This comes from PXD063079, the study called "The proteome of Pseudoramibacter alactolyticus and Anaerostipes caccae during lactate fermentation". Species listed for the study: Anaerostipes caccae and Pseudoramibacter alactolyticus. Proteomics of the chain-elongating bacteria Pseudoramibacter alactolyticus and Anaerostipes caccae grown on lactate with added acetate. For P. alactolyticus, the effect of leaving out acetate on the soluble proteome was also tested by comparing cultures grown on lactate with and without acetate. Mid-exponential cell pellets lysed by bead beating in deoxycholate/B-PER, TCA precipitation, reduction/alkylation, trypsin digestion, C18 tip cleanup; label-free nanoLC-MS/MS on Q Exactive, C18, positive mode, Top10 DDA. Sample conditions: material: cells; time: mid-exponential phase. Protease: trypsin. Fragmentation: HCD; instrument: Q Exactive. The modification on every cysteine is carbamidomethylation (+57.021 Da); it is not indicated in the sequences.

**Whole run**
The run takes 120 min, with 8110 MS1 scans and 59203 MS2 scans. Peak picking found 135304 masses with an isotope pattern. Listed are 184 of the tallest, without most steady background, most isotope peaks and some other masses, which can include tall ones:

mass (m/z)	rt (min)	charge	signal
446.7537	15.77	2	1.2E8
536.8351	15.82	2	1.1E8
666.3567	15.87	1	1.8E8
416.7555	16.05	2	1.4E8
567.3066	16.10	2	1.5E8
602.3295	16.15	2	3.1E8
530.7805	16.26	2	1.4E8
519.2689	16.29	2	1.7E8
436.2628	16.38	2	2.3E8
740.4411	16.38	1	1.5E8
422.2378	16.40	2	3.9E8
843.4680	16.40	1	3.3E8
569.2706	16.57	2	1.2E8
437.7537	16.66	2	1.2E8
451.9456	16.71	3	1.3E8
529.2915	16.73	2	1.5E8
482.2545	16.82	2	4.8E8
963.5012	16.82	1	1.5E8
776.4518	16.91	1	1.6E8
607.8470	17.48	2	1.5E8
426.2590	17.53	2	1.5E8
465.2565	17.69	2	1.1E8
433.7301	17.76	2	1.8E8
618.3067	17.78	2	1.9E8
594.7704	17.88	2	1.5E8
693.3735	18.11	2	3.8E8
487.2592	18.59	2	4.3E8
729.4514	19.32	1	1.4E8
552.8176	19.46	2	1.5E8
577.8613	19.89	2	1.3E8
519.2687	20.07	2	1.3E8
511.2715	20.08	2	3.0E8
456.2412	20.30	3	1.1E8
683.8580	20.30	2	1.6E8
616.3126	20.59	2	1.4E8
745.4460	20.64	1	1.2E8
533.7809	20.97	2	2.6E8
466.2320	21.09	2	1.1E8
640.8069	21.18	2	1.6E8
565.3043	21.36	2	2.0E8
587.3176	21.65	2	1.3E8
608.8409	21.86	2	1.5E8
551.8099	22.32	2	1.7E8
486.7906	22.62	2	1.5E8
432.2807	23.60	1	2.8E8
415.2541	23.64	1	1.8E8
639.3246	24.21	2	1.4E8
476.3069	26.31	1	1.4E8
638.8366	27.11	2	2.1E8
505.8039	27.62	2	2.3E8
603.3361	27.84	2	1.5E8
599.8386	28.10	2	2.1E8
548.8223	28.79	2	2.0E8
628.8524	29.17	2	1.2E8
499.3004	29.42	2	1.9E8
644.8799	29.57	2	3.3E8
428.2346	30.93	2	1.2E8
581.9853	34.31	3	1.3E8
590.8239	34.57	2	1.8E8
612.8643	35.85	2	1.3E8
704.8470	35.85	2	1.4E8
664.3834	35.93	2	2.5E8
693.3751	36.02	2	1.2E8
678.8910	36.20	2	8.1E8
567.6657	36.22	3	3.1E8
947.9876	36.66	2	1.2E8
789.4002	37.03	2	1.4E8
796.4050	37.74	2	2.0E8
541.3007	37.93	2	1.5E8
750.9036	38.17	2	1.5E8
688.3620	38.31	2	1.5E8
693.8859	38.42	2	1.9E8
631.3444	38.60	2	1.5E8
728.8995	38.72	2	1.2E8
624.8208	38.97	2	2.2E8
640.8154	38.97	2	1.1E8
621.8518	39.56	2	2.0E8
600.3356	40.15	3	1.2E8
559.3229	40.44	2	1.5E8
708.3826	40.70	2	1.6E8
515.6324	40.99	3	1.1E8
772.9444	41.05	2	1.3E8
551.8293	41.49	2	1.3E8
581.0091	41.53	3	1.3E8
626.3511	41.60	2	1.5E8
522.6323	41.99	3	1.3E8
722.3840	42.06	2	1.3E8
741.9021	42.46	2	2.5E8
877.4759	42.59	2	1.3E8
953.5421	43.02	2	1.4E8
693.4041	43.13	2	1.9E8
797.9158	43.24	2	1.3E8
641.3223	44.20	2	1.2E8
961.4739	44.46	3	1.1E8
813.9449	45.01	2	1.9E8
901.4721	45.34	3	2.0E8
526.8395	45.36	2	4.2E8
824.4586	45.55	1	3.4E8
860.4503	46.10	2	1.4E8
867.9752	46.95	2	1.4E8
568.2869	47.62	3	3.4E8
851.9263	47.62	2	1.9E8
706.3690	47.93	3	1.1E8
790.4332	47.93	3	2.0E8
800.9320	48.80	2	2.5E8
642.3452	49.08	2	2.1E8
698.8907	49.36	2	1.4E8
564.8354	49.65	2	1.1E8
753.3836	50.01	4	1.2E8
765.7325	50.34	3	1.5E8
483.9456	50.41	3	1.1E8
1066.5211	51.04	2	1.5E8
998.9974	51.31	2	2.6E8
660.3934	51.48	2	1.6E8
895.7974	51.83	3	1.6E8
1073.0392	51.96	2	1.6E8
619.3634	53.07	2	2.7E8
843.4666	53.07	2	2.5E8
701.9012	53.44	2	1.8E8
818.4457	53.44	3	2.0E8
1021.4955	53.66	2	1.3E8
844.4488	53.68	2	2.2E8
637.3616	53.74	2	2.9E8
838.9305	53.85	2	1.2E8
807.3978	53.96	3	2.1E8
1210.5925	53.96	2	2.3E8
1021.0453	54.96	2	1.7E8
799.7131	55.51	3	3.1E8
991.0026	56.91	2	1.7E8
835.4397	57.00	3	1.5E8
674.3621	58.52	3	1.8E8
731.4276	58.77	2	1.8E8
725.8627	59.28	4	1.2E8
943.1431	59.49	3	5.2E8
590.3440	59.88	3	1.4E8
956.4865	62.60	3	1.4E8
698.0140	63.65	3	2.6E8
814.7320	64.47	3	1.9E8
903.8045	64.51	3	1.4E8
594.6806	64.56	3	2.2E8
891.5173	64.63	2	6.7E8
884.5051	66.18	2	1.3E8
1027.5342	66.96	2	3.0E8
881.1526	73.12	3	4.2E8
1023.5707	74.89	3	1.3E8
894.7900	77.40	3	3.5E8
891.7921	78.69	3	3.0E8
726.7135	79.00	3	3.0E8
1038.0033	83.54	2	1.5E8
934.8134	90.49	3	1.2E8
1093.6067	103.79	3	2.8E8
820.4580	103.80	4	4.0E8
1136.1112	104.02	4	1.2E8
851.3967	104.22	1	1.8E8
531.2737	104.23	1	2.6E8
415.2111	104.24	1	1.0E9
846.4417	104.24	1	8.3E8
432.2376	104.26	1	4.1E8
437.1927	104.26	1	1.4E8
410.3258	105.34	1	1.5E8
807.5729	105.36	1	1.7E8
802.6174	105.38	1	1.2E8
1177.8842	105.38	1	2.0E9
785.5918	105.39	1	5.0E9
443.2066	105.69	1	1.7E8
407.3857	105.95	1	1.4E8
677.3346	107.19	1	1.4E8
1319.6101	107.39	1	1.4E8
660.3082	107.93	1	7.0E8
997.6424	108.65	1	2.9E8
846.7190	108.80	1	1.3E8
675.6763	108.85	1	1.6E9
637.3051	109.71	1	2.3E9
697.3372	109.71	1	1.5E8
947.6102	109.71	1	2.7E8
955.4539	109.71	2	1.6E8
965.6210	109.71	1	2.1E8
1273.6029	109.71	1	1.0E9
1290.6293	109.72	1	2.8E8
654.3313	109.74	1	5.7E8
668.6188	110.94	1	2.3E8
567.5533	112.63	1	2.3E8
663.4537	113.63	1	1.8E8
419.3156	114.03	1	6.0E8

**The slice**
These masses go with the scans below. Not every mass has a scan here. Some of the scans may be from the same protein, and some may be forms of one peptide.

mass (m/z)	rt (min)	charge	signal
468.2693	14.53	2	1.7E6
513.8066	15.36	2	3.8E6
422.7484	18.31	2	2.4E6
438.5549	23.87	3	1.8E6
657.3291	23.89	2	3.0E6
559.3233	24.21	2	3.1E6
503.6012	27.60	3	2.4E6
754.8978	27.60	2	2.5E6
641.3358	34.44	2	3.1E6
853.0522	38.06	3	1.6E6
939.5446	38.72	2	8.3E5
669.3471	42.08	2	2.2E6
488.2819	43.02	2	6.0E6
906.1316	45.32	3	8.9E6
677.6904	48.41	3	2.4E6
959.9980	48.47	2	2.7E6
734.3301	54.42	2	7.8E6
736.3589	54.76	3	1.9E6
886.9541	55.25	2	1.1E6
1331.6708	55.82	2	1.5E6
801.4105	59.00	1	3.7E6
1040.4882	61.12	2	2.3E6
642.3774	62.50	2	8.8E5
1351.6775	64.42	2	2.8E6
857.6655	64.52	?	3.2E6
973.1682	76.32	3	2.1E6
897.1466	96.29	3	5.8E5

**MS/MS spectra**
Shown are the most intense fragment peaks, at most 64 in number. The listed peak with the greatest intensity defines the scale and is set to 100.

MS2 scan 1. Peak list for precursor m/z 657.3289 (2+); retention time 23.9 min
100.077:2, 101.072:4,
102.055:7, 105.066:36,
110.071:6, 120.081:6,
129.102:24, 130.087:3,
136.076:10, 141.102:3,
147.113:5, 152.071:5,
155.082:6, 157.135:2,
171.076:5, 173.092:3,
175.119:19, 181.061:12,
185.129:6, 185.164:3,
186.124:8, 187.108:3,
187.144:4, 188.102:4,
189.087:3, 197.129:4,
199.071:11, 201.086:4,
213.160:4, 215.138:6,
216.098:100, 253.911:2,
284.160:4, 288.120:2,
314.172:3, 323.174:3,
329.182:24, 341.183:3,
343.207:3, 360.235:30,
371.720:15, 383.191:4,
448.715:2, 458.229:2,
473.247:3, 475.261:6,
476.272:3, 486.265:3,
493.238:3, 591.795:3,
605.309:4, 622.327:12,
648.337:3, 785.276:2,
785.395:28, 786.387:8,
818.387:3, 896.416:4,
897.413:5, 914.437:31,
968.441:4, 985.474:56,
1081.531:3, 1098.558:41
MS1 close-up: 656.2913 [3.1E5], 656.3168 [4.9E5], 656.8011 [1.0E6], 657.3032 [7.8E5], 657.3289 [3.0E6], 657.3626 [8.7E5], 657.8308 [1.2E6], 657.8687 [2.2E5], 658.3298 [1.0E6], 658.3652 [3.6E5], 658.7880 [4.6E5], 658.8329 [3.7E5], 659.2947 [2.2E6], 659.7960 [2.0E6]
Ions assigned:
- Q immonium, 101.072
- E immonium, 102.055
- F immonium, 120.081
- Y immonium, 136.076
- internal LA-CO, 157.135
- internal AE-CO, 173.092
- y1, 175.119
- internal LA, 185.129
- internal GK, 186.124
- a2, 188.102
- b2-NH3, 199.071
- internal AE, 201.086
- b2, 216.098
- internal LAE, 314.172
- b3, 329.182
- y3-NH3, 343.207
- y3, 360.235
- b4-NH3, 383.191
- y7-H2O++, 448.715
- y4, 475.261
- y8++, 493.238
- y5-NH3, 605.309
- y5, 622.327
- y6, 785.395
- y7-NH3, 897.413
- y7, 914.437
- y8-NH3, 968.441
- y8, 985.474
- y9-NH3, 1081.531
- y9, 1098.558
Peptide: SQLAEYFDGKR, confident, 99%
Protein: Methylated-DNA--protein-cysteine methyltransferase (HMP0721_1878, E6MIP3)

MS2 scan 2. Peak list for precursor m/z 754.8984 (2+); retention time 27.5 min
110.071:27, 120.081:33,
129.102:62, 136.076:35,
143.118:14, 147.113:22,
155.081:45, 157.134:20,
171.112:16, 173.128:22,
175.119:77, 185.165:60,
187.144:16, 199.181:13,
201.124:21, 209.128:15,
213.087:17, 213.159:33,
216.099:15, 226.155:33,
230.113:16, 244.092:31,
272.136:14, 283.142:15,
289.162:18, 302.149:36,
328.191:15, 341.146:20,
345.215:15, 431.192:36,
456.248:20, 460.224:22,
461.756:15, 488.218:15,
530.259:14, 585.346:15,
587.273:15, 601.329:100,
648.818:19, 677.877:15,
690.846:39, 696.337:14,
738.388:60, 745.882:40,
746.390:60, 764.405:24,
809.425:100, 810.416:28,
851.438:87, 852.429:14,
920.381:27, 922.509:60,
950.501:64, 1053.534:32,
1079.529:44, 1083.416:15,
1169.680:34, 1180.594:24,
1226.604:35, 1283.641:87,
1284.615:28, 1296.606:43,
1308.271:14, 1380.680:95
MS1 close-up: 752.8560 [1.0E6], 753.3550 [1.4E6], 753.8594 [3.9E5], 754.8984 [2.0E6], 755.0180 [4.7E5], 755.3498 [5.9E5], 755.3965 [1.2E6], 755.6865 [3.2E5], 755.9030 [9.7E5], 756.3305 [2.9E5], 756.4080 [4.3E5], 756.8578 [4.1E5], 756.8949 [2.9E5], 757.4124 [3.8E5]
Ions assigned:
- H immonium, 110.071
- y1, 175.119
- a2, 185.165
- b2, 213.159
- y2-H2O, 272.136
- b4, 456.248
- y8++, 461.756
- internal IDQM, 488.218
- y5, 601.329
- y11++, 648.818
- y6, 738.388
- parent-NH3++, 746.390
- y7, 809.425
- y8, 922.509
Peptide: VIDQMIAHPLTDR, confident, 99%
Protein: Probable transaldolase (fsa, E6MH36)

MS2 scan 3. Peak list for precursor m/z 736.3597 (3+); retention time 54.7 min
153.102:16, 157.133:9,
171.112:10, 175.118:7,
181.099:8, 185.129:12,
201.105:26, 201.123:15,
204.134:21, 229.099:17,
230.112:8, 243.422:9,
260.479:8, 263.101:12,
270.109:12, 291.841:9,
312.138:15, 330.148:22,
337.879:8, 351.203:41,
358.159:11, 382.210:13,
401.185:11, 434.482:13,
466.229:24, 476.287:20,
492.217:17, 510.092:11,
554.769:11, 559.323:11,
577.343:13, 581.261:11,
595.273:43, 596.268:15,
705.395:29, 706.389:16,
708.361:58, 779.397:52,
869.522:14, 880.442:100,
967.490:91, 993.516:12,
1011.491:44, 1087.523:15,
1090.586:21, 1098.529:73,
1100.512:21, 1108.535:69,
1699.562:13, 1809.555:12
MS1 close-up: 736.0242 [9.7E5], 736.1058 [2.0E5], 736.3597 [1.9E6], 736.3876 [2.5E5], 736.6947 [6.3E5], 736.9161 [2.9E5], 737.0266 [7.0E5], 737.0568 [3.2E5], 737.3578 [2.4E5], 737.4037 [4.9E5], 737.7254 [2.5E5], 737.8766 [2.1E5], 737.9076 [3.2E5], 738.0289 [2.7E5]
Ions assigned:
- internal LA-CO, 157.133
- internal LA, 185.129
- internal MP-CO, 201.105
- y2, 204.134
- internal MP, 229.099
- internal TQ, 230.112
- internal FD, 263.101
- internal PMT-H2O, 312.138
- internal PMT, 330.148
- y3, 351.203
- internal IED, 358.159
- internal PMTA, 401.185
- y4, 466.229
- b4, 476.287
- y10++, 554.769
- b5-H2O, 559.323
- b5, 577.343
- y5, 595.273
- b6, 705.395
- y6, 708.361
- y7, 779.397
- y8, 880.442
- b8, 967.490
- y9, 1011.491
- b9, 1098.529
- y10, 1108.535
Peptide: KLAYTQFDMPMTAIEDFGK with an M+1 precursor, confident, 99%
Protein: GroES-like protein (HMP0721_1131, E6MGJ8)

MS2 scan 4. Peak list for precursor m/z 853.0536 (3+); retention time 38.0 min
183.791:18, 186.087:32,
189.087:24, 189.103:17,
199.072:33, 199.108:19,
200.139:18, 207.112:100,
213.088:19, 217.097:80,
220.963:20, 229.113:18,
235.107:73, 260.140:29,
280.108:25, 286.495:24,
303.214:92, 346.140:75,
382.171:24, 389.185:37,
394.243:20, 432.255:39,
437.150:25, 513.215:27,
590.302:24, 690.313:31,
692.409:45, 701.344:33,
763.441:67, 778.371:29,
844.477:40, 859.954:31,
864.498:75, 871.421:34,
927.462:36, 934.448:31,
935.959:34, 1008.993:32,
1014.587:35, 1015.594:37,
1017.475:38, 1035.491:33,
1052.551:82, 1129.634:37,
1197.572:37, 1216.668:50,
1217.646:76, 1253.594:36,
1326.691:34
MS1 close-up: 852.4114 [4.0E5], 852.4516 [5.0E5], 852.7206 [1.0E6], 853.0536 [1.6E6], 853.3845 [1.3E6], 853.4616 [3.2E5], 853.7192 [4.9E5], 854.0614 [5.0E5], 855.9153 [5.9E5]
Ions assigned: no assignments
Peptide: no reliable match

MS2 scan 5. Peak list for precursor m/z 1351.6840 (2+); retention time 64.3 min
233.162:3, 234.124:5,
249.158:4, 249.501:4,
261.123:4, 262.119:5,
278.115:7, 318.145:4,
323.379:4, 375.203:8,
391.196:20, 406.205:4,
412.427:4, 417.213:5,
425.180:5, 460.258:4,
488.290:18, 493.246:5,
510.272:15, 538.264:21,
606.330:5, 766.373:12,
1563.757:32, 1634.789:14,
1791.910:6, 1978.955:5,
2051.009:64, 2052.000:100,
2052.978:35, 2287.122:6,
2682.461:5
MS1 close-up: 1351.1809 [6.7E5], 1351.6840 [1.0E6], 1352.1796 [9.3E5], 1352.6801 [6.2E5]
Ions assigned:
- internal NF-CO, 234.124
- a2, 249.158
- internal PY, 261.123
- internal NF, 262.119
- internal YN, 278.115
- internal PYG, 318.145
- internal NFI, 375.203
- b3, 391.196
- internal PYGV, 417.213
- internal YNF, 425.180
- y4, 488.290
- a4, 510.272
- b4, 538.264
- y6, 766.373
- y13, 1563.757
- y14, 1634.789
- y18, 2051.009
- y18 isotope, 2052.000
Peptide: LYNFIPYGVAPETELIDYDAIER with an M+1 precursor, probable, 90%
Protein: Serine hydroxymethyltransferase (glyA, E6MI30)

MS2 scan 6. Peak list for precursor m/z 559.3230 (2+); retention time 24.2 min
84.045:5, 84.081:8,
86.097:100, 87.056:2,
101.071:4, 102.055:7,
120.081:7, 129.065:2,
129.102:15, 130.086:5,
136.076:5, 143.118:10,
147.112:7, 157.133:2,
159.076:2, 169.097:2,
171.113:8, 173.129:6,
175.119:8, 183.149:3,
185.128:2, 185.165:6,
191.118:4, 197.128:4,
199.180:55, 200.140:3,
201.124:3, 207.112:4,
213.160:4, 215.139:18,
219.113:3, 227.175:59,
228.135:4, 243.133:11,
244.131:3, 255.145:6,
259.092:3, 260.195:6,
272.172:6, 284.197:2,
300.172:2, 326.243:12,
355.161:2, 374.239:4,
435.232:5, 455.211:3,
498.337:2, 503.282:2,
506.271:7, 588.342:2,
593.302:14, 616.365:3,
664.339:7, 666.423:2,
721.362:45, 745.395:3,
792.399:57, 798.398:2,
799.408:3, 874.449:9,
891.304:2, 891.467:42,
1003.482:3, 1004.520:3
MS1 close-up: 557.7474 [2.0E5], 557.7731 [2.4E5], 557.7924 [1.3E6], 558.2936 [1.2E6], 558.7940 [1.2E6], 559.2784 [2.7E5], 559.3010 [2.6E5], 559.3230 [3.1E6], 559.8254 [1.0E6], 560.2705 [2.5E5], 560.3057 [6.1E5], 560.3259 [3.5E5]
Ions assigned:
- L/I immonium, 86.097
- internal AG-CO, 101.071
- internal AG, 129.065
- Y immonium, 136.076
- internal VA-CO, 143.118
- internal AS, 159.076
- internal VA, 171.113
- y1, 175.119
- internal LV-CO, 185.165
- a2, 199.180
- internal LV, 213.160
- b2, 227.175
- internal VAG, 228.135
- y2-NH3, 255.145
- y2, 272.172
- internal LVA, 284.197
- b3, 326.243
- y3, 435.232
- y4, 506.271
- y5, 593.302
- y6, 664.339
- y7, 721.362
- y8, 792.399
- y9, 891.467
Peptide: LLVAGASAYPR, confident, 99%
Protein: Serine hydroxymethyltransferase (glyA, E6MI30)

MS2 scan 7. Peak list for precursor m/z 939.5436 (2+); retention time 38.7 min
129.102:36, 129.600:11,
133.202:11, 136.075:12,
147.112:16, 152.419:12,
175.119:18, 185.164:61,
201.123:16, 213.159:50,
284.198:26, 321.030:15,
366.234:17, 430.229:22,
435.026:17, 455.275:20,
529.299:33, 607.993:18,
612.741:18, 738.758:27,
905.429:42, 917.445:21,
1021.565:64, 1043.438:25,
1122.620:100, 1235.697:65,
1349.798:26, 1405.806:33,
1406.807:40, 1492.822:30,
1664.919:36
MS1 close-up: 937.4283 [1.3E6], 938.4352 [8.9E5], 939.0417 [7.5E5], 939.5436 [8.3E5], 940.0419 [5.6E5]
Ions assigned:
- y1-H2O, 129.102
- Y immonium, 136.075
- y1, 147.112
- a2, 185.164
- b2, 213.159
- b3, 284.198
- b6, 529.299
- y10, 1021.565
- y11, 1122.620
- y12, 1235.697
- y14, 1405.806
- y14 isotope, 1406.807
- y15, 1492.822
- y17, 1664.919
Peptide: VIATSGLLTGYAGGVEIKK with an M+1 precursor, confident, 99%
Protein: Methylated-DNA--protein-cysteine methyltransferase (HMP0721_1878, E6MIP3)

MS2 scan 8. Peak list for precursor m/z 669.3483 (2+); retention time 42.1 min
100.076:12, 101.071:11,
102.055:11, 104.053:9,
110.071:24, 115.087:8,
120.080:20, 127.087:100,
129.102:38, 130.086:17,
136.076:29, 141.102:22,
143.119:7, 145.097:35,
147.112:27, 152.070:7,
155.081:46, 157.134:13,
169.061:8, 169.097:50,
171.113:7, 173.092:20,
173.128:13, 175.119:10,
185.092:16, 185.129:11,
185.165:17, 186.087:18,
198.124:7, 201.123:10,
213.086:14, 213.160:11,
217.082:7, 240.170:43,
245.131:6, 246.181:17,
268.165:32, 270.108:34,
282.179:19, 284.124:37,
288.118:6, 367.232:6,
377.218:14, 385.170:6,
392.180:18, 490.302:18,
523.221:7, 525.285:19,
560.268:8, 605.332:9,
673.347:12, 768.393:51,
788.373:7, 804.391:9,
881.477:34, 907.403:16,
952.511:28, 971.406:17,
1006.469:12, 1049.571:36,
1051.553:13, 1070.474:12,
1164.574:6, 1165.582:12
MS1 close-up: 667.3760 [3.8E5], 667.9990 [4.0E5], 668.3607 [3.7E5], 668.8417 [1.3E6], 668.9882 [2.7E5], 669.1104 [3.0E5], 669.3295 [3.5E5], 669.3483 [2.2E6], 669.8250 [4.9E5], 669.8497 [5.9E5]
Ions assigned:
- M immonium, 104.053
- y1-H2O, 129.102
- y1-NH3, 130.086
- Y immonium, 136.076
- a2, 145.097
- y1, 147.112
- b2-H2O, 155.081
- b2, 173.092
- y2, 246.181
- b3-H2O, 270.108
- internal PAI, 282.179
- internal DPA, 284.124
- b3, 288.118
- y3, 377.218
- b4, 385.170
- internal IYD, 392.180
- y4, 490.302
- internal YDLM, 523.221
- y9++, 525.285
- internal PAIYD, 560.268
- y5, 605.332
- y6, 768.393
- y7, 881.477
- y8, 952.511
- y9, 1049.571
- y10, 1164.574
- y10 isotope, 1165.582
Peptide: ATDPAIYDLMVK with an M+1 precursor, confident, 99%
Protein: Serine hydroxymethyltransferase (glyA, E6MI30)

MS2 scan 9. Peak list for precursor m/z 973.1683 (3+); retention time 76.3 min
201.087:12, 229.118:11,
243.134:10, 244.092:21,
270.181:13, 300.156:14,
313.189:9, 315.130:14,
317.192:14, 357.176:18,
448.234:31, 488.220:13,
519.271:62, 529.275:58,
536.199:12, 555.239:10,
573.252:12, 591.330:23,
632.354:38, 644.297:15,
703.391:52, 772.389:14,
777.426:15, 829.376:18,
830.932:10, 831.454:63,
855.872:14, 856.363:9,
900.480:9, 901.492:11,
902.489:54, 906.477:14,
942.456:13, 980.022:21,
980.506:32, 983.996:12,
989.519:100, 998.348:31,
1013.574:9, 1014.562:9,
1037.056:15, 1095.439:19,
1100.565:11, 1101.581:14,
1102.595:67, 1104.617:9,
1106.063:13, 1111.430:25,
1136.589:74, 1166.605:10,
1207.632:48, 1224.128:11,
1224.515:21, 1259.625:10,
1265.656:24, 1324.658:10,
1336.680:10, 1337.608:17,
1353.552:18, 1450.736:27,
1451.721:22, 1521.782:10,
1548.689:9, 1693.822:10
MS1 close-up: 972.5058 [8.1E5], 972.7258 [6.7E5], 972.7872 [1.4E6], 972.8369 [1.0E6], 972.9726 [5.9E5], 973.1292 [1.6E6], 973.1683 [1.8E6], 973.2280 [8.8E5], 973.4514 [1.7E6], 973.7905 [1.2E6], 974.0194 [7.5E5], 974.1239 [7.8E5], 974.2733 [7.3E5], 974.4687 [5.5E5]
Ions assigned:
- b3, 270.181
- y3, 317.192
- y5, 529.275
- y6, 644.297
- y7, 772.389
- y8, 900.480
- y18++, 980.022
- y9, 1013.574
- y20++, 1100.565
- b21++, 1136.589
Peptide: GLVEADMQIIADAFEDALIKKDPDAAR with an M+2 precursor, likely, 80%; alternatively GLVEADMQ[+0.9840]IIADAFEDALIKKDPDAAR with an M+1 precursor, unlikely, 5%
The extra dalton could be deamidation or an isotope peak.
Protein: Serine hydroxymethyltransferase (glyA, E6MI30)

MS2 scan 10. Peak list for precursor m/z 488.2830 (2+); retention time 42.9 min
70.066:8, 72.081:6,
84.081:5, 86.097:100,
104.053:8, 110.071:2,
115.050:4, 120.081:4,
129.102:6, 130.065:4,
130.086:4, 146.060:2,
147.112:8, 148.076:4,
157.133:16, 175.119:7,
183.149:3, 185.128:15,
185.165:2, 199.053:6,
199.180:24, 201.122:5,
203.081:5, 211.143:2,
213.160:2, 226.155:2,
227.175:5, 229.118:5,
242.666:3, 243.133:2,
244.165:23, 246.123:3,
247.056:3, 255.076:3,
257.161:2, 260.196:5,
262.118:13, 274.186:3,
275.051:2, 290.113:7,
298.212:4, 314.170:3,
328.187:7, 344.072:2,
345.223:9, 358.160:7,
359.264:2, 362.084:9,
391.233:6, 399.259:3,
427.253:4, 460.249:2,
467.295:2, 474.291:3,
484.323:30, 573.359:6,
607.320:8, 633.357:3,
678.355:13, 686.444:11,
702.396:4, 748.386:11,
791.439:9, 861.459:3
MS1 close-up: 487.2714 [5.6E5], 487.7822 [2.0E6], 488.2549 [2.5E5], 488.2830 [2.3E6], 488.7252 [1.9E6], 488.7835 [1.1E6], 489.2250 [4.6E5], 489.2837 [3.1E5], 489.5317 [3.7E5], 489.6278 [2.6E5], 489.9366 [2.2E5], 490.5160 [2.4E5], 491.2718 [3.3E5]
Ions assigned:
- L/I immonium, 86.097
- F immonium, 120.081
- a2, 157.133
- y1, 175.119
- b2, 185.128
- b3, 298.212
- y3, 345.223
- y4, 460.249
- y5, 607.320
- y6, 678.355
- y7, 791.439
Peptide: ALLAFDLGR, confident, 99%
Protein: Histidinol-phosphate aminotransferase (hisC, E6MGI5)

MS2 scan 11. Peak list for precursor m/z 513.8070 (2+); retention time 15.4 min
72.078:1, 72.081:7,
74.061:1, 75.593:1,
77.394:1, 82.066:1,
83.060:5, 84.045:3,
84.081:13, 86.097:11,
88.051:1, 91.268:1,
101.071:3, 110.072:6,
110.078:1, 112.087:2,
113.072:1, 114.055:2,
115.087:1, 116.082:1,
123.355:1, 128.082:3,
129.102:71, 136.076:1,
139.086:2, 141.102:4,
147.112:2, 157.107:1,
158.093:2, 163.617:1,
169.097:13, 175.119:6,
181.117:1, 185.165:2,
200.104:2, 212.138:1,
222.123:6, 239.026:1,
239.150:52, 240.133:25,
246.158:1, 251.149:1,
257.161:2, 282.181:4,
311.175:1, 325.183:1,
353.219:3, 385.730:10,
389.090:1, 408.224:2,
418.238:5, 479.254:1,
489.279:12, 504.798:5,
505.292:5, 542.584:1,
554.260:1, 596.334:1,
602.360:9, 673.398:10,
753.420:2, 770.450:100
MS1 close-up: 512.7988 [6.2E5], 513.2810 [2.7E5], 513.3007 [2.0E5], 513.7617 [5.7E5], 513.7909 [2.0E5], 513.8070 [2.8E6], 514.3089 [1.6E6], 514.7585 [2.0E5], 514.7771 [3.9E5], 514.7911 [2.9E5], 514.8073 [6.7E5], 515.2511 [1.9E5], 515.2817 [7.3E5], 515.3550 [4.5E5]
Ions assigned:
- V immonium, 72.081
- Q-NH3 immonium, 84.045
- K-NH3 immonium, 84.081
- L/I immonium, 86.097
- a1, 101.071
- R-NH3 immonium, 112.087
- internal PA-CO, 141.102
- y1-H2O, 157.107
- y1-NH3, 158.093
- internal PA, 169.097
- y1, 175.119
- b2-H2O, 239.150
- b2-NH3, 240.133
- b2, 257.161
- internal PAI, 282.181
- internal PAIA, 353.219
- y8++, 385.730
- b4-NH3, 408.224
- y4, 418.238
- y5, 489.279
- parent-H2O++, 504.798
- parent-NH3++, 505.292
- y6, 602.360
- y7, 673.398
- b8, 753.420
- y8, 770.450
Peptide: QKPAIASGVR, confident, 98%
Protein: Serine hydroxymethyltransferase (glyA, E6MI30)

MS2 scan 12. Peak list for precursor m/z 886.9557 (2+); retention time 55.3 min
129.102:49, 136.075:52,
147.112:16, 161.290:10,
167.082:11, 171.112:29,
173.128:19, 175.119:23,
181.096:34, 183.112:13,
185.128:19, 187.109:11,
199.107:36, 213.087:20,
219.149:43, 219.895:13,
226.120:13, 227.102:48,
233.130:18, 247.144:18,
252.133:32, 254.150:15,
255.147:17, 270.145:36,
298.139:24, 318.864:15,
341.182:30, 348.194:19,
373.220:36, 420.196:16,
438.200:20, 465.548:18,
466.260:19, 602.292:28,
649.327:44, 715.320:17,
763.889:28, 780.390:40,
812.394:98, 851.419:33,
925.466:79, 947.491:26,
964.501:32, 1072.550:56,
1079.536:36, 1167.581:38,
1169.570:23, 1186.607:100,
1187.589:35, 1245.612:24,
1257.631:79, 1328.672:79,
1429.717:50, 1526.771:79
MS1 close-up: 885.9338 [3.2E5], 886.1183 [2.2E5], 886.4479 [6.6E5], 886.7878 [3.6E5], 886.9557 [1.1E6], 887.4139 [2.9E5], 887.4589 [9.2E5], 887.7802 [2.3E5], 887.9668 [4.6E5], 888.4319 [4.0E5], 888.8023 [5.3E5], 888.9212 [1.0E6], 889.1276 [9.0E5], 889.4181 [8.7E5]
Ions assigned:
- Y immonium, 136.075
- internal PT-CO, 171.112
- y1, 175.119
- internal PT-H2O, 181.096
- internal PT, 199.107
- a2, 219.149
- b2, 247.144
- internal PTA-H2O, 252.133
- y2-NH3, 255.147
- internal PTA, 270.145
- internal PTAA, 341.182
- y3, 373.220
- internal PTAANF, 602.292
- y5, 649.327
- y13++, 763.889
- y6, 812.394
- y7, 925.466
- y8, 1072.550
- y9-NH3, 1169.570
- y9, 1186.607
- y10, 1257.631
- y11, 1328.672
- y12, 1429.717
- y13, 1526.771
Peptide: VFPTAANFIYFETPR, confident, 99%
Protein: Histidinol-phosphate aminotransferase (hisC, E6MGI5)

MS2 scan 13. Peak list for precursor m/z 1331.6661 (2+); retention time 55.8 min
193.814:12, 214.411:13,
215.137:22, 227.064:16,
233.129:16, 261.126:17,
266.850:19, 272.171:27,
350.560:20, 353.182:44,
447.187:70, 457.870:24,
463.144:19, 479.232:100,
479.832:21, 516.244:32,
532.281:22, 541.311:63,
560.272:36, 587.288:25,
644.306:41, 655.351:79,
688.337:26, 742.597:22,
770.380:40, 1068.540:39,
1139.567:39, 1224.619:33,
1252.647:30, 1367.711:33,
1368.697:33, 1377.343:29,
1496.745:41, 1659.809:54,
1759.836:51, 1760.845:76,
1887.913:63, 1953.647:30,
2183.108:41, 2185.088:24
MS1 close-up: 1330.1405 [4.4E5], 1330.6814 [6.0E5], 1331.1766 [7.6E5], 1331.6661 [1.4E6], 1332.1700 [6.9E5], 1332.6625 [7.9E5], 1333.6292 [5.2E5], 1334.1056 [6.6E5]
Ions assigned:
- b2, 215.137
- y2, 272.171
- internal PYGE, 447.187
- b5, 532.281
- y5, 541.311
- internal PYGEI, 560.272
- y6, 655.351
- y7, 770.380
- y10, 1068.540
- y11, 1139.567
- y12, 1252.647
- y13, 1367.711
- y16, 1759.836
- b16-H2O, 1760.845
- y17, 1887.913
Peptide: TIPYGEIQTYQDIANAIDNPTAPR with an M+1 precursor, probable, 95%
Protein: Methylated-DNA--protein-cysteine methyltransferase (HMP0721_1878, E6MIP3)

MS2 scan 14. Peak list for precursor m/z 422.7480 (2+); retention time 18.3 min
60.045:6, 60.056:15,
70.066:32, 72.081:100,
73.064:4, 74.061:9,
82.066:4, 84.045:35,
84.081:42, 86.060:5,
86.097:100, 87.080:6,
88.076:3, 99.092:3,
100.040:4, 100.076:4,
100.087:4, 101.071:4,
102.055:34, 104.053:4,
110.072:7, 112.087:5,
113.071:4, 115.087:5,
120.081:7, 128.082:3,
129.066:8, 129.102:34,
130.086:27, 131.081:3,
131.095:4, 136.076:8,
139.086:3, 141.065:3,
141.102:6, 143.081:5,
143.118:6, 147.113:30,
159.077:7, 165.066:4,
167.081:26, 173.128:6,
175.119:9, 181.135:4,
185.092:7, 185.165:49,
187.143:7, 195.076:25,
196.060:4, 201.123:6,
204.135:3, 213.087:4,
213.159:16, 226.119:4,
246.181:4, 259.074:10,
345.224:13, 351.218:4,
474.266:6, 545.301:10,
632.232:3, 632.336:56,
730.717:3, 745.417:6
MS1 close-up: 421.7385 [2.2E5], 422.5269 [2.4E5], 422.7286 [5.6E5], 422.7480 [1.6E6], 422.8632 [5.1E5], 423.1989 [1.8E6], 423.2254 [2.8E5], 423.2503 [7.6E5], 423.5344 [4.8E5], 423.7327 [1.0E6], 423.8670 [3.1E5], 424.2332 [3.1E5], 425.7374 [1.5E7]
Ions assigned:
- S immonium, 60.045
- V immonium, 72.081
- E-H2O immonium, 84.045
- L/I immonium, 86.097
- E immonium, 102.055
- R-NH3 immonium, 112.087
- internal SA-CO, 131.081
- internal SA-H2O, 141.065
- internal SA, 159.077
- internal LS-CO, 173.128
- y1, 175.119
- a2, 185.165
- internal LS, 201.123
- b2, 213.159
- y3, 345.224
- y4, 474.266
- y5, 545.301
- y6, 632.336
- y7, 745.417
Peptide: VLSAEGIR, probable, 90%
Protein: Probable transaldolase (fsa, E6MH36)

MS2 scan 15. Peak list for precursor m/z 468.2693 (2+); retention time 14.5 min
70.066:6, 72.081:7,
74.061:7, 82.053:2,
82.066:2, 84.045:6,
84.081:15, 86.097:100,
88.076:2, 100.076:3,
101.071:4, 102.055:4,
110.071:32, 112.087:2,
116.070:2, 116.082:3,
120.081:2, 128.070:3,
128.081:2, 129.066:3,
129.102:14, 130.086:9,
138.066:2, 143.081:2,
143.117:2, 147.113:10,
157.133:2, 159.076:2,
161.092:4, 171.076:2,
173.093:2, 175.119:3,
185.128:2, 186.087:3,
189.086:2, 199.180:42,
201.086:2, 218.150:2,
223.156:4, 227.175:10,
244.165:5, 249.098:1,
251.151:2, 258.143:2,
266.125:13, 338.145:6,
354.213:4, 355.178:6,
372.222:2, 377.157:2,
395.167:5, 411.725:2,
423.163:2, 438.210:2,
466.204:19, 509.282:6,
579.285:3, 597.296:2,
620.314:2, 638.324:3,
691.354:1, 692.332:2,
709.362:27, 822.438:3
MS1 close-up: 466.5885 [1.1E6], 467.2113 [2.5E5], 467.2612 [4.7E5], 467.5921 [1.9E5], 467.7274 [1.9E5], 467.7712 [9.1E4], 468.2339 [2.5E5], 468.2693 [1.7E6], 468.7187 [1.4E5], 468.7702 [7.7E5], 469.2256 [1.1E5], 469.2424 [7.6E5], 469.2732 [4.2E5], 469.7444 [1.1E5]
Ions assigned:
- P immonium, 70.066
- E-H2O immonium, 84.045
- K-NH3 immonium, 84.081
- L/I immonium, 86.097
- Q immonium, 101.071
- E immonium, 102.055
- H immonium, 110.071
- y1-H2O, 129.102
- y1-NH3, 130.086
- y1, 147.113
- internal IA-CO, 157.133
- internal AE-CO, 173.093
- internal IA, 185.128
- a2, 199.180
- internal AE, 201.086
- b2, 227.175
- y2, 244.165
- internal HQ, 266.125
- internal AEH, 338.145
- y3-H2O, 354.213
- y3, 372.222
- internal EHQ-H2O, 377.157
- internal EHQ, 395.167
- y7++, 411.725
- internal AEHQ, 466.204
- y4, 509.282
- y5-H2O, 620.314
- y5, 638.324
- y6-H2O, 691.354
- y6-NH3, 692.332
- y6, 709.362
- y7, 822.438
Peptide: LIAEHQPK, confident, 99%
Protein: Serine hydroxymethyltransferase (glyA, E6MI30)

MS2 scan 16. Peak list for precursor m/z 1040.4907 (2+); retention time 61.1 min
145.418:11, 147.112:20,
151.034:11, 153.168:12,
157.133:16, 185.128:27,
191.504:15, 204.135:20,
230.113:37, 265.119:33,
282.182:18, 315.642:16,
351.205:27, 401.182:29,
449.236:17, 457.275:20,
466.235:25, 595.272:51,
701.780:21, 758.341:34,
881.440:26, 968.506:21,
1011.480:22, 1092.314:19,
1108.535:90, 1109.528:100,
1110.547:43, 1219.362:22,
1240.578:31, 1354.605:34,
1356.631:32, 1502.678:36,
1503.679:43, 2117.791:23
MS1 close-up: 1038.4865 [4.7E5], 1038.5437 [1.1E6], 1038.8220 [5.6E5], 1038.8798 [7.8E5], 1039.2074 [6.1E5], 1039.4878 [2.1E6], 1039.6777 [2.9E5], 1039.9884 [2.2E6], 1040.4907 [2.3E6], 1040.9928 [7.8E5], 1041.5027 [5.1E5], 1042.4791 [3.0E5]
Ions assigned:
- y1, 147.112
- a2, 157.133
- b2, 185.128
- y2, 204.135
- y3, 351.205
- b4, 449.236
- y4, 466.235
- y5, 595.272
- y9, 1011.480
- y10, 1108.535
- y12, 1354.605
Peptide: LAYTQFDMPMTAIEDFGK with an M+2 precursor, confident, 99%
Protein: GroES-like protein (HMP0721_1131, E6MGJ8)

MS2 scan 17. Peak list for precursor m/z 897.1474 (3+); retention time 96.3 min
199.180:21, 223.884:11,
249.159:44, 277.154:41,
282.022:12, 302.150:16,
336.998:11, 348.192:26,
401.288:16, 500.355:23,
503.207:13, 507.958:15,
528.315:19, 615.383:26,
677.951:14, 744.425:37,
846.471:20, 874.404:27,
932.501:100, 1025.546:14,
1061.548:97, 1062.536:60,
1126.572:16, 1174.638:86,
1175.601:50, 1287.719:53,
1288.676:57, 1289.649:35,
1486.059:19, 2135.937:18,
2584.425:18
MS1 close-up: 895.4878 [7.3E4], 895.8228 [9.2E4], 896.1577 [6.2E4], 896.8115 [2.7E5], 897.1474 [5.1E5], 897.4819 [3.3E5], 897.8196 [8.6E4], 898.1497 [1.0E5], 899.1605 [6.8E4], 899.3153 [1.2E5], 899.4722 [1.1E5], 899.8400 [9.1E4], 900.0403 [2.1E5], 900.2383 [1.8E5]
Ions assigned:
- a2, 249.159
- b2, 277.154
- internal PFG, 302.150
- b3, 348.192
- y3, 401.288
- y4, 500.355
- internal PFGLL, 528.315
- y5, 615.383
- y6, 744.425
- b7, 874.404
- y8, 932.501
- y9, 1061.548
- y10, 1174.638
- y11, 1287.719
Peptide: YIAYYEAPFGLLLLESTEDVLLR with an M+1 precursor, confident, 99%
Protein: Methylated-DNA--protein-cysteine methyltransferase (HMP0721_1878, E6MIP3)

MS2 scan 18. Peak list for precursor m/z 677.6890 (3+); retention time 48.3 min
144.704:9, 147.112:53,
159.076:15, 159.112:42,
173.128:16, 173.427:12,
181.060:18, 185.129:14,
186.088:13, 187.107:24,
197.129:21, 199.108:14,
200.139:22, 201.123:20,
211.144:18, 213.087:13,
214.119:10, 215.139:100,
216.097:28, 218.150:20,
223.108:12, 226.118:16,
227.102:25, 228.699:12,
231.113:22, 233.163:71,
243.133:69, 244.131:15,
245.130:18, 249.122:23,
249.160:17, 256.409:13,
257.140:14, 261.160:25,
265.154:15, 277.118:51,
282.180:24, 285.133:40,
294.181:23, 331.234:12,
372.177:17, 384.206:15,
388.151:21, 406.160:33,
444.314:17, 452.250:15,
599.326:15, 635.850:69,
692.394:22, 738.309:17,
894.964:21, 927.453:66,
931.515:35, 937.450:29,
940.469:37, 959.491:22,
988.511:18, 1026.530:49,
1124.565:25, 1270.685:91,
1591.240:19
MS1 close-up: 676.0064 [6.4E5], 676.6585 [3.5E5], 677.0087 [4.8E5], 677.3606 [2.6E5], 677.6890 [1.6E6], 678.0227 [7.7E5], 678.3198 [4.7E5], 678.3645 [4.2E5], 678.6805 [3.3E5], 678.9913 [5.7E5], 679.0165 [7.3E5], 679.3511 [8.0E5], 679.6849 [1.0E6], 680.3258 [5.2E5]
Ions assigned:
- y1, 147.112
- y2-H2O, 200.139
- y2-NH3, 201.123
- a2, 215.139
- y2, 218.150
- b2, 243.133
- y3, 331.234
- b3, 372.177
- internal EEF-H2O, 388.151
- internal EEF, 406.160
- y4, 444.314
- y11++, 635.850
- y12++, 692.394
- y15++, 894.964
- y8, 931.515
- y16++, 959.491
- y11, 1270.685
Peptide: LEEFELPEIKDDEILAK, confident, 99%
Protein: GroES-like protein (HMP0721_1131, E6MGJ8)

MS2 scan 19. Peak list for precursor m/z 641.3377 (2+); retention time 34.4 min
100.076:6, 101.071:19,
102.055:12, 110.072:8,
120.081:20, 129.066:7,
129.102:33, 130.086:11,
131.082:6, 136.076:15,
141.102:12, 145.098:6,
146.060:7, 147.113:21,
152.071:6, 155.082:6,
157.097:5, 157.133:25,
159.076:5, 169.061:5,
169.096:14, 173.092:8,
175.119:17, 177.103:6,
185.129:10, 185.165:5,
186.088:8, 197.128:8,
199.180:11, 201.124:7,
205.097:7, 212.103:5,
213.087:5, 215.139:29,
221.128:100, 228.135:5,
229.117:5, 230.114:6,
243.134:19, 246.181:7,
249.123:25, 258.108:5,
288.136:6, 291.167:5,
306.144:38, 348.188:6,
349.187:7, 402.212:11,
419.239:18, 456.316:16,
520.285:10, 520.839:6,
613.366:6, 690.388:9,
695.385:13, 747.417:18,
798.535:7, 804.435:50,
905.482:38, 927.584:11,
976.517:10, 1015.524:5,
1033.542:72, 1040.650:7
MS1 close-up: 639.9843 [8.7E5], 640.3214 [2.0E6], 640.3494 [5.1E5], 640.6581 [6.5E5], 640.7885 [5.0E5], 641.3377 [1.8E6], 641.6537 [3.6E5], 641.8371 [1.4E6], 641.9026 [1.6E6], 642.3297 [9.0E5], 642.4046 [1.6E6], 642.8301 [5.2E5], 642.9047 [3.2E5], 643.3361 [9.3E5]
Ions assigned:
- internal GA-CO, 101.071
- F immonium, 120.081
- internal GA, 129.066
- internal TG-CO, 131.082
- internal AT-CO, 145.098
- internal AT-H2O, 155.082
- internal TG, 159.076
- internal AT, 173.092
- y1, 175.119
- internal FG-CO, 177.103
- internal LT-H2O, 197.128
- internal FG, 205.097
- internal GAT-H2O, 212.103
- internal LT, 215.139
- a2, 221.128
- internal GGL, 228.135
- internal GAT, 230.114
- b2, 249.123
- b3-H2O, 288.136
- b3, 306.144
- y3-NH3, 402.212
- y3, 419.239
- y4, 520.285
- y6, 690.388
- y7, 747.417
- y8, 804.435
- y9, 905.482
- y10, 976.517
- y11-H2O, 1015.524
- y11, 1033.542
Peptide: TFGATGGGLTPFR, probable, 90%
Protein: Histidinol-phosphate aminotransferase (hisC, E6MGI5)

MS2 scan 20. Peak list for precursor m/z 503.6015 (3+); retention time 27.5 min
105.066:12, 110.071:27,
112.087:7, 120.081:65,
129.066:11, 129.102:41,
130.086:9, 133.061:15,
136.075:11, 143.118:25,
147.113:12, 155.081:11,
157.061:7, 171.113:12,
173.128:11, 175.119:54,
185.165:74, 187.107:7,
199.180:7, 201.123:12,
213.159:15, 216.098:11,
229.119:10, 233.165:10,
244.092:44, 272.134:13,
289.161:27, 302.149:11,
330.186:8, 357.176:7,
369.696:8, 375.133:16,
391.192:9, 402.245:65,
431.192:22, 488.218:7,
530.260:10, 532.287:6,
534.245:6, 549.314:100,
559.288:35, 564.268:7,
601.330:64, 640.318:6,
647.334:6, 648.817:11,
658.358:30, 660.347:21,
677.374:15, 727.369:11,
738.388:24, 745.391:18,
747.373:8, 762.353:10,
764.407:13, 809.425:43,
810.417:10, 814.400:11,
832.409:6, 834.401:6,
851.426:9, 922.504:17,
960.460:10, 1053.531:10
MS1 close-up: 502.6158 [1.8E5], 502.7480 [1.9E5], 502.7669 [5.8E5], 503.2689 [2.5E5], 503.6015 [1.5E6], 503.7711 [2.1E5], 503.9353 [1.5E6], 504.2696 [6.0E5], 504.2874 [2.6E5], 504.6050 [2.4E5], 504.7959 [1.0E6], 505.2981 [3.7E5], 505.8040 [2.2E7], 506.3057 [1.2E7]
Same neutral mass as scan 2, at another charge and at about the same time. The peaks in common include that scan's b2, y1, y5, y6, y7, y8 and y11++.
Ions assigned:
- H immonium, 110.071
- R-NH3 immonium, 112.087
- y1, 175.119
- a2, 185.165
- b2, 213.159
- y2-H2O, 272.134
- internal IDQ, 357.176
- y6++, 369.696
- internal DQM, 375.133
- y3, 391.192
- internal IDQM, 488.218
- y5, 601.330
- y11-NH3++, 640.318
- y11++, 648.817
- y6, 738.388
- y7, 809.425
- y8, 922.504
- y9, 1053.531
Peptide: VIDQMIAHPLTDR, confident, 99%
Protein: Probable transaldolase (fsa, E6MH36)

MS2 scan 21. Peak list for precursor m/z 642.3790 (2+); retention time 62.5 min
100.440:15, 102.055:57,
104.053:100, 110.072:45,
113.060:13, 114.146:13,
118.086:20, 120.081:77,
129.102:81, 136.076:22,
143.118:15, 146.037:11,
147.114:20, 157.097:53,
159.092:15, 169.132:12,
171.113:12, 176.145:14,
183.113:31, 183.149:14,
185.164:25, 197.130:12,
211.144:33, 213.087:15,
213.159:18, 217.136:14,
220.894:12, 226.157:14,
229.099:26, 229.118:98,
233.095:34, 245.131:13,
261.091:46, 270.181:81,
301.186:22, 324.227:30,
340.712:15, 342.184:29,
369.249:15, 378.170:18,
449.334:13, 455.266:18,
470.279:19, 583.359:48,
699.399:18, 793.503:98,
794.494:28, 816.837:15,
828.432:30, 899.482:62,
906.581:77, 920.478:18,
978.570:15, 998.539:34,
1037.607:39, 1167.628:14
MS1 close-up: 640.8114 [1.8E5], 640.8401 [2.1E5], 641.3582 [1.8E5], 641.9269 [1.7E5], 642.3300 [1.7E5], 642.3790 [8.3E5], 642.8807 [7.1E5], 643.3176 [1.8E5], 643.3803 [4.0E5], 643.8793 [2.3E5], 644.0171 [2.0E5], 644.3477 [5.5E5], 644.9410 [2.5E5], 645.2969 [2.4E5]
Ions assigned:
- E immonium, 102.055
- M immonium, 104.053
- y1, 118.086
- b2, 226.157
- y2-H2O, 229.118
- internal ILP, 324.227
- b6++, 340.712
- internal PMI, 342.184
- y3, 378.170
- internal PMIL, 455.266
- b4, 470.279
- b5, 583.359
- b7, 793.503
- b8, 906.581
Peptide: KPMILPILMEV, confident, 99%
Protein: Ribonuclease J (rnj, E6MG81)

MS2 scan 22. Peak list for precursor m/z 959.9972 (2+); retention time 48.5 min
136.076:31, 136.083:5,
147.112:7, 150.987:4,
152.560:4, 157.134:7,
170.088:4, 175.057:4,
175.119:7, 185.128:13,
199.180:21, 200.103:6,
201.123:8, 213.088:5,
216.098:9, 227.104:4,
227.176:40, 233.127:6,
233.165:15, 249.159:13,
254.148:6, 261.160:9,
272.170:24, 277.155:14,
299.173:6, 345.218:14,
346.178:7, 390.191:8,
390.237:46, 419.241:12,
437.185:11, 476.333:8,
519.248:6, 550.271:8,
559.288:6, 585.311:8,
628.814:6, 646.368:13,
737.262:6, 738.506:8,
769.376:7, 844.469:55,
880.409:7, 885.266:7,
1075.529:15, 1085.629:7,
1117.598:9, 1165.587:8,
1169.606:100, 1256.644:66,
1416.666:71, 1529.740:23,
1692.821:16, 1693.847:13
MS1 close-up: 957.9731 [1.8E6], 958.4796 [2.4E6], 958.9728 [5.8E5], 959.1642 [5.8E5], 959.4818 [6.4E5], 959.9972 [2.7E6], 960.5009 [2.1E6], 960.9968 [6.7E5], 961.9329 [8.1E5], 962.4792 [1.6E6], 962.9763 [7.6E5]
Ions assigned:
- Y immonium, 136.076
- y1, 175.119
- a2, 199.180
- internal TGG, 216.098
- b2, 227.176
- internal LF-CO, 233.165
- internal IY-CO, 249.159
- internal LF, 261.160
- y2, 272.170
- internal IY, 277.155
- b3, 390.237
- y3, 419.241
- internal YLC, 437.185
- internal IYLC, 550.271
- y11++, 585.311
- y12++, 628.814
- y6, 646.368
- y8, 844.469
- b9, 1075.529
- y11, 1169.606
- y12, 1256.644
- y13, 1416.666
- y14, 1529.740
- y15, 1692.821
Peptide: LIYLCSPNNPTGGLFPR, confident, 99%
Protein: Histidinol-phosphate aminotransferase (hisC, E6MGI5)

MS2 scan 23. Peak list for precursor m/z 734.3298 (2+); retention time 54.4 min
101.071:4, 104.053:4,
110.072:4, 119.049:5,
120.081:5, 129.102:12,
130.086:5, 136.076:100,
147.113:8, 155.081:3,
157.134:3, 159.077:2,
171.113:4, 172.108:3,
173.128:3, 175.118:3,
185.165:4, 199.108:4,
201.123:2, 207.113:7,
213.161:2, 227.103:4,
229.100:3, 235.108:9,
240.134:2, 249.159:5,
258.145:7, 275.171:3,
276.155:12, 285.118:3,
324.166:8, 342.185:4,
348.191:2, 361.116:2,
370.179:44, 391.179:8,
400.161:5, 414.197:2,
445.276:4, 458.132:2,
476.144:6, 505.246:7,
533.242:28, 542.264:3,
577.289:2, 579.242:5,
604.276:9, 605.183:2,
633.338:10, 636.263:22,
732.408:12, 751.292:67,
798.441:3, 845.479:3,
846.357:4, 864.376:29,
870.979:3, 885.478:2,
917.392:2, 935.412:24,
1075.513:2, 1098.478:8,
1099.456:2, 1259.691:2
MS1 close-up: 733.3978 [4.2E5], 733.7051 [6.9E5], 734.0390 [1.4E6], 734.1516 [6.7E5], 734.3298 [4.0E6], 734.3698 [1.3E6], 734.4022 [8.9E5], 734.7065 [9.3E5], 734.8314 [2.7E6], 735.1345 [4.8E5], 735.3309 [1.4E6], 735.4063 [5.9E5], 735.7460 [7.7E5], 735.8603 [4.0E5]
Ions assigned:
- Q immonium, 101.071
- M immonium, 104.053
- y1-H2O, 129.102
- y1-NH3, 130.086
- y1, 147.113
- y2-H2O, 258.145
- y2, 276.155
- internal EAC, 361.116
- a5, 505.246
- b5, 533.242
- b6, 604.276
- y5, 636.263
- y7-H2O, 846.357
- y7, 864.376
- y8, 935.412
Peptide: GQSLM[+15.9949]ADLEACEK, possible, 45%
Protein: Inosose isomerase (iolI, B0MA88, Anaerostipes caccae), if the peptide is right

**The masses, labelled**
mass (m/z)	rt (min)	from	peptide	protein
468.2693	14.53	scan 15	LIAEHQPK	glyA
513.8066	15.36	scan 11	QKPAIASGVR	glyA
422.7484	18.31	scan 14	VLSAEGIR	fsa
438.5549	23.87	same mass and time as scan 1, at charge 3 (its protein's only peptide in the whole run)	SQLAEYFDGKR	Methylated-DNA--protein-cysteine methyltransferase (E6MIP3) (rests on one peptide)
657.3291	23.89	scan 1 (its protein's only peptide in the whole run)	SQLAEYFDGKR	Methylated-DNA--protein-cysteine methyltransferase (E6MIP3) (rests on one peptide)
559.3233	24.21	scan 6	LLVAGASAYPR	glyA
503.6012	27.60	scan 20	VIDQMIAHPLTDR	fsa
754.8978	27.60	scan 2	VIDQMIAHPLTDR	fsa
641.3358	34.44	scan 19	TFGATGGGLTPFR	hisC
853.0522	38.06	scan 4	no label	-
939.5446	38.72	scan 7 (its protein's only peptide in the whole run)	VIATSGLLTGYAGGVEIKK with an M+1 precursor	Methylated-DNA--protein-cysteine methyltransferase (E6MIP3) (rests on one peptide)
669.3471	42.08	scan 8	ATDPAIYDLMVK with an M+1 precursor	glyA
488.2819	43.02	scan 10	ALLAFDLGR	hisC
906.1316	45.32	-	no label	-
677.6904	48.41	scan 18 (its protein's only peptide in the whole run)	LEEFELPEIKDDEILAK	GroES-like protein (E6MGJ8) (rests on one peptide)
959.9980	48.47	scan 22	LIYLCSPNNPTGGLFPR	hisC
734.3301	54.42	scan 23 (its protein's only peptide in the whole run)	GQSLM[+15.9949]ADLEACEK (only a guess)	iolI, if the peptide is right (rests on one peptide)
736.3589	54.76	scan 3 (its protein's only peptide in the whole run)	KLAYTQFDMPMTAIEDFGK with an M+1 precursor	GroES-like protein (E6MGJ8) (rests on one peptide)
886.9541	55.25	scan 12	VFPTAANFIYFETPR	hisC
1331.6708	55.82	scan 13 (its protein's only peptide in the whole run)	TIPYGEIQTYQDIANAIDNPTAPR with an M+1 precursor	Methylated-DNA--protein-cysteine methyltransferase (E6MIP3) (rests on one peptide)
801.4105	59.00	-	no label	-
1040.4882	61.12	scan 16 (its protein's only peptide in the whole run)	LAYTQFDMPMTAIEDFGK with an M+2 precursor	GroES-like protein (E6MGJ8) (rests on one peptide)
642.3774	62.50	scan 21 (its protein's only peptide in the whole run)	KPMILPILMEV	rnj (rests on one peptide)
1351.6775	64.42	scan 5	LYNFIPYGVAPETELIDYDAIER with an M+1 precursor	glyA
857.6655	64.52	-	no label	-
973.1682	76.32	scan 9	GLVEADMQIIADAFEDALIKKDPDAAR with an M+2 precursor (uncertain)	glyA
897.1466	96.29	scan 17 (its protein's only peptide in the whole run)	YIAYYEAPFGLLLLESTEDVLLR with an M+1 precursor	Methylated-DNA--protein-cysteine methyltransferase (E6MIP3) (rests on one peptide)

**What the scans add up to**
- Scans 1, 7, 13 and 17: 4 peptides of Methylated-DNA--protein-cysteine methyltransferase (HMP0721_1878, E6MIP3). These scans cover residues 5-27, 50-60, 84-107 and 127-145 of its 158 residues.
- Scans 2, 14 and 20: 2 peptides of Probable transaldolase (fsa, E6MH36). These scans cover residues 98-105 and 190-202 of its 217 residues.
- Scans 3, 16 and 18: 3 peptides of GroES-like protein (HMP0721_1131, E6MGJ8). These scans cover residues 18-34 and 367-385 of its 428 residues.
- Scans 5, 6, 8, 9, 11 and 15: 6 peptides of Serine hydroxymethyltransferase (glyA, E6MI30). These scans cover residues 8-19, 137-178, 350-359 and 369-395 of its 414 residues.
- Scans 10, 12, 19 and 22: 4 peptides of Histidinol-phosphate aminotransferase (hisC, E6MGI5). These scans cover residues 154-170, 284-307 and 324-336 of its 357 residues.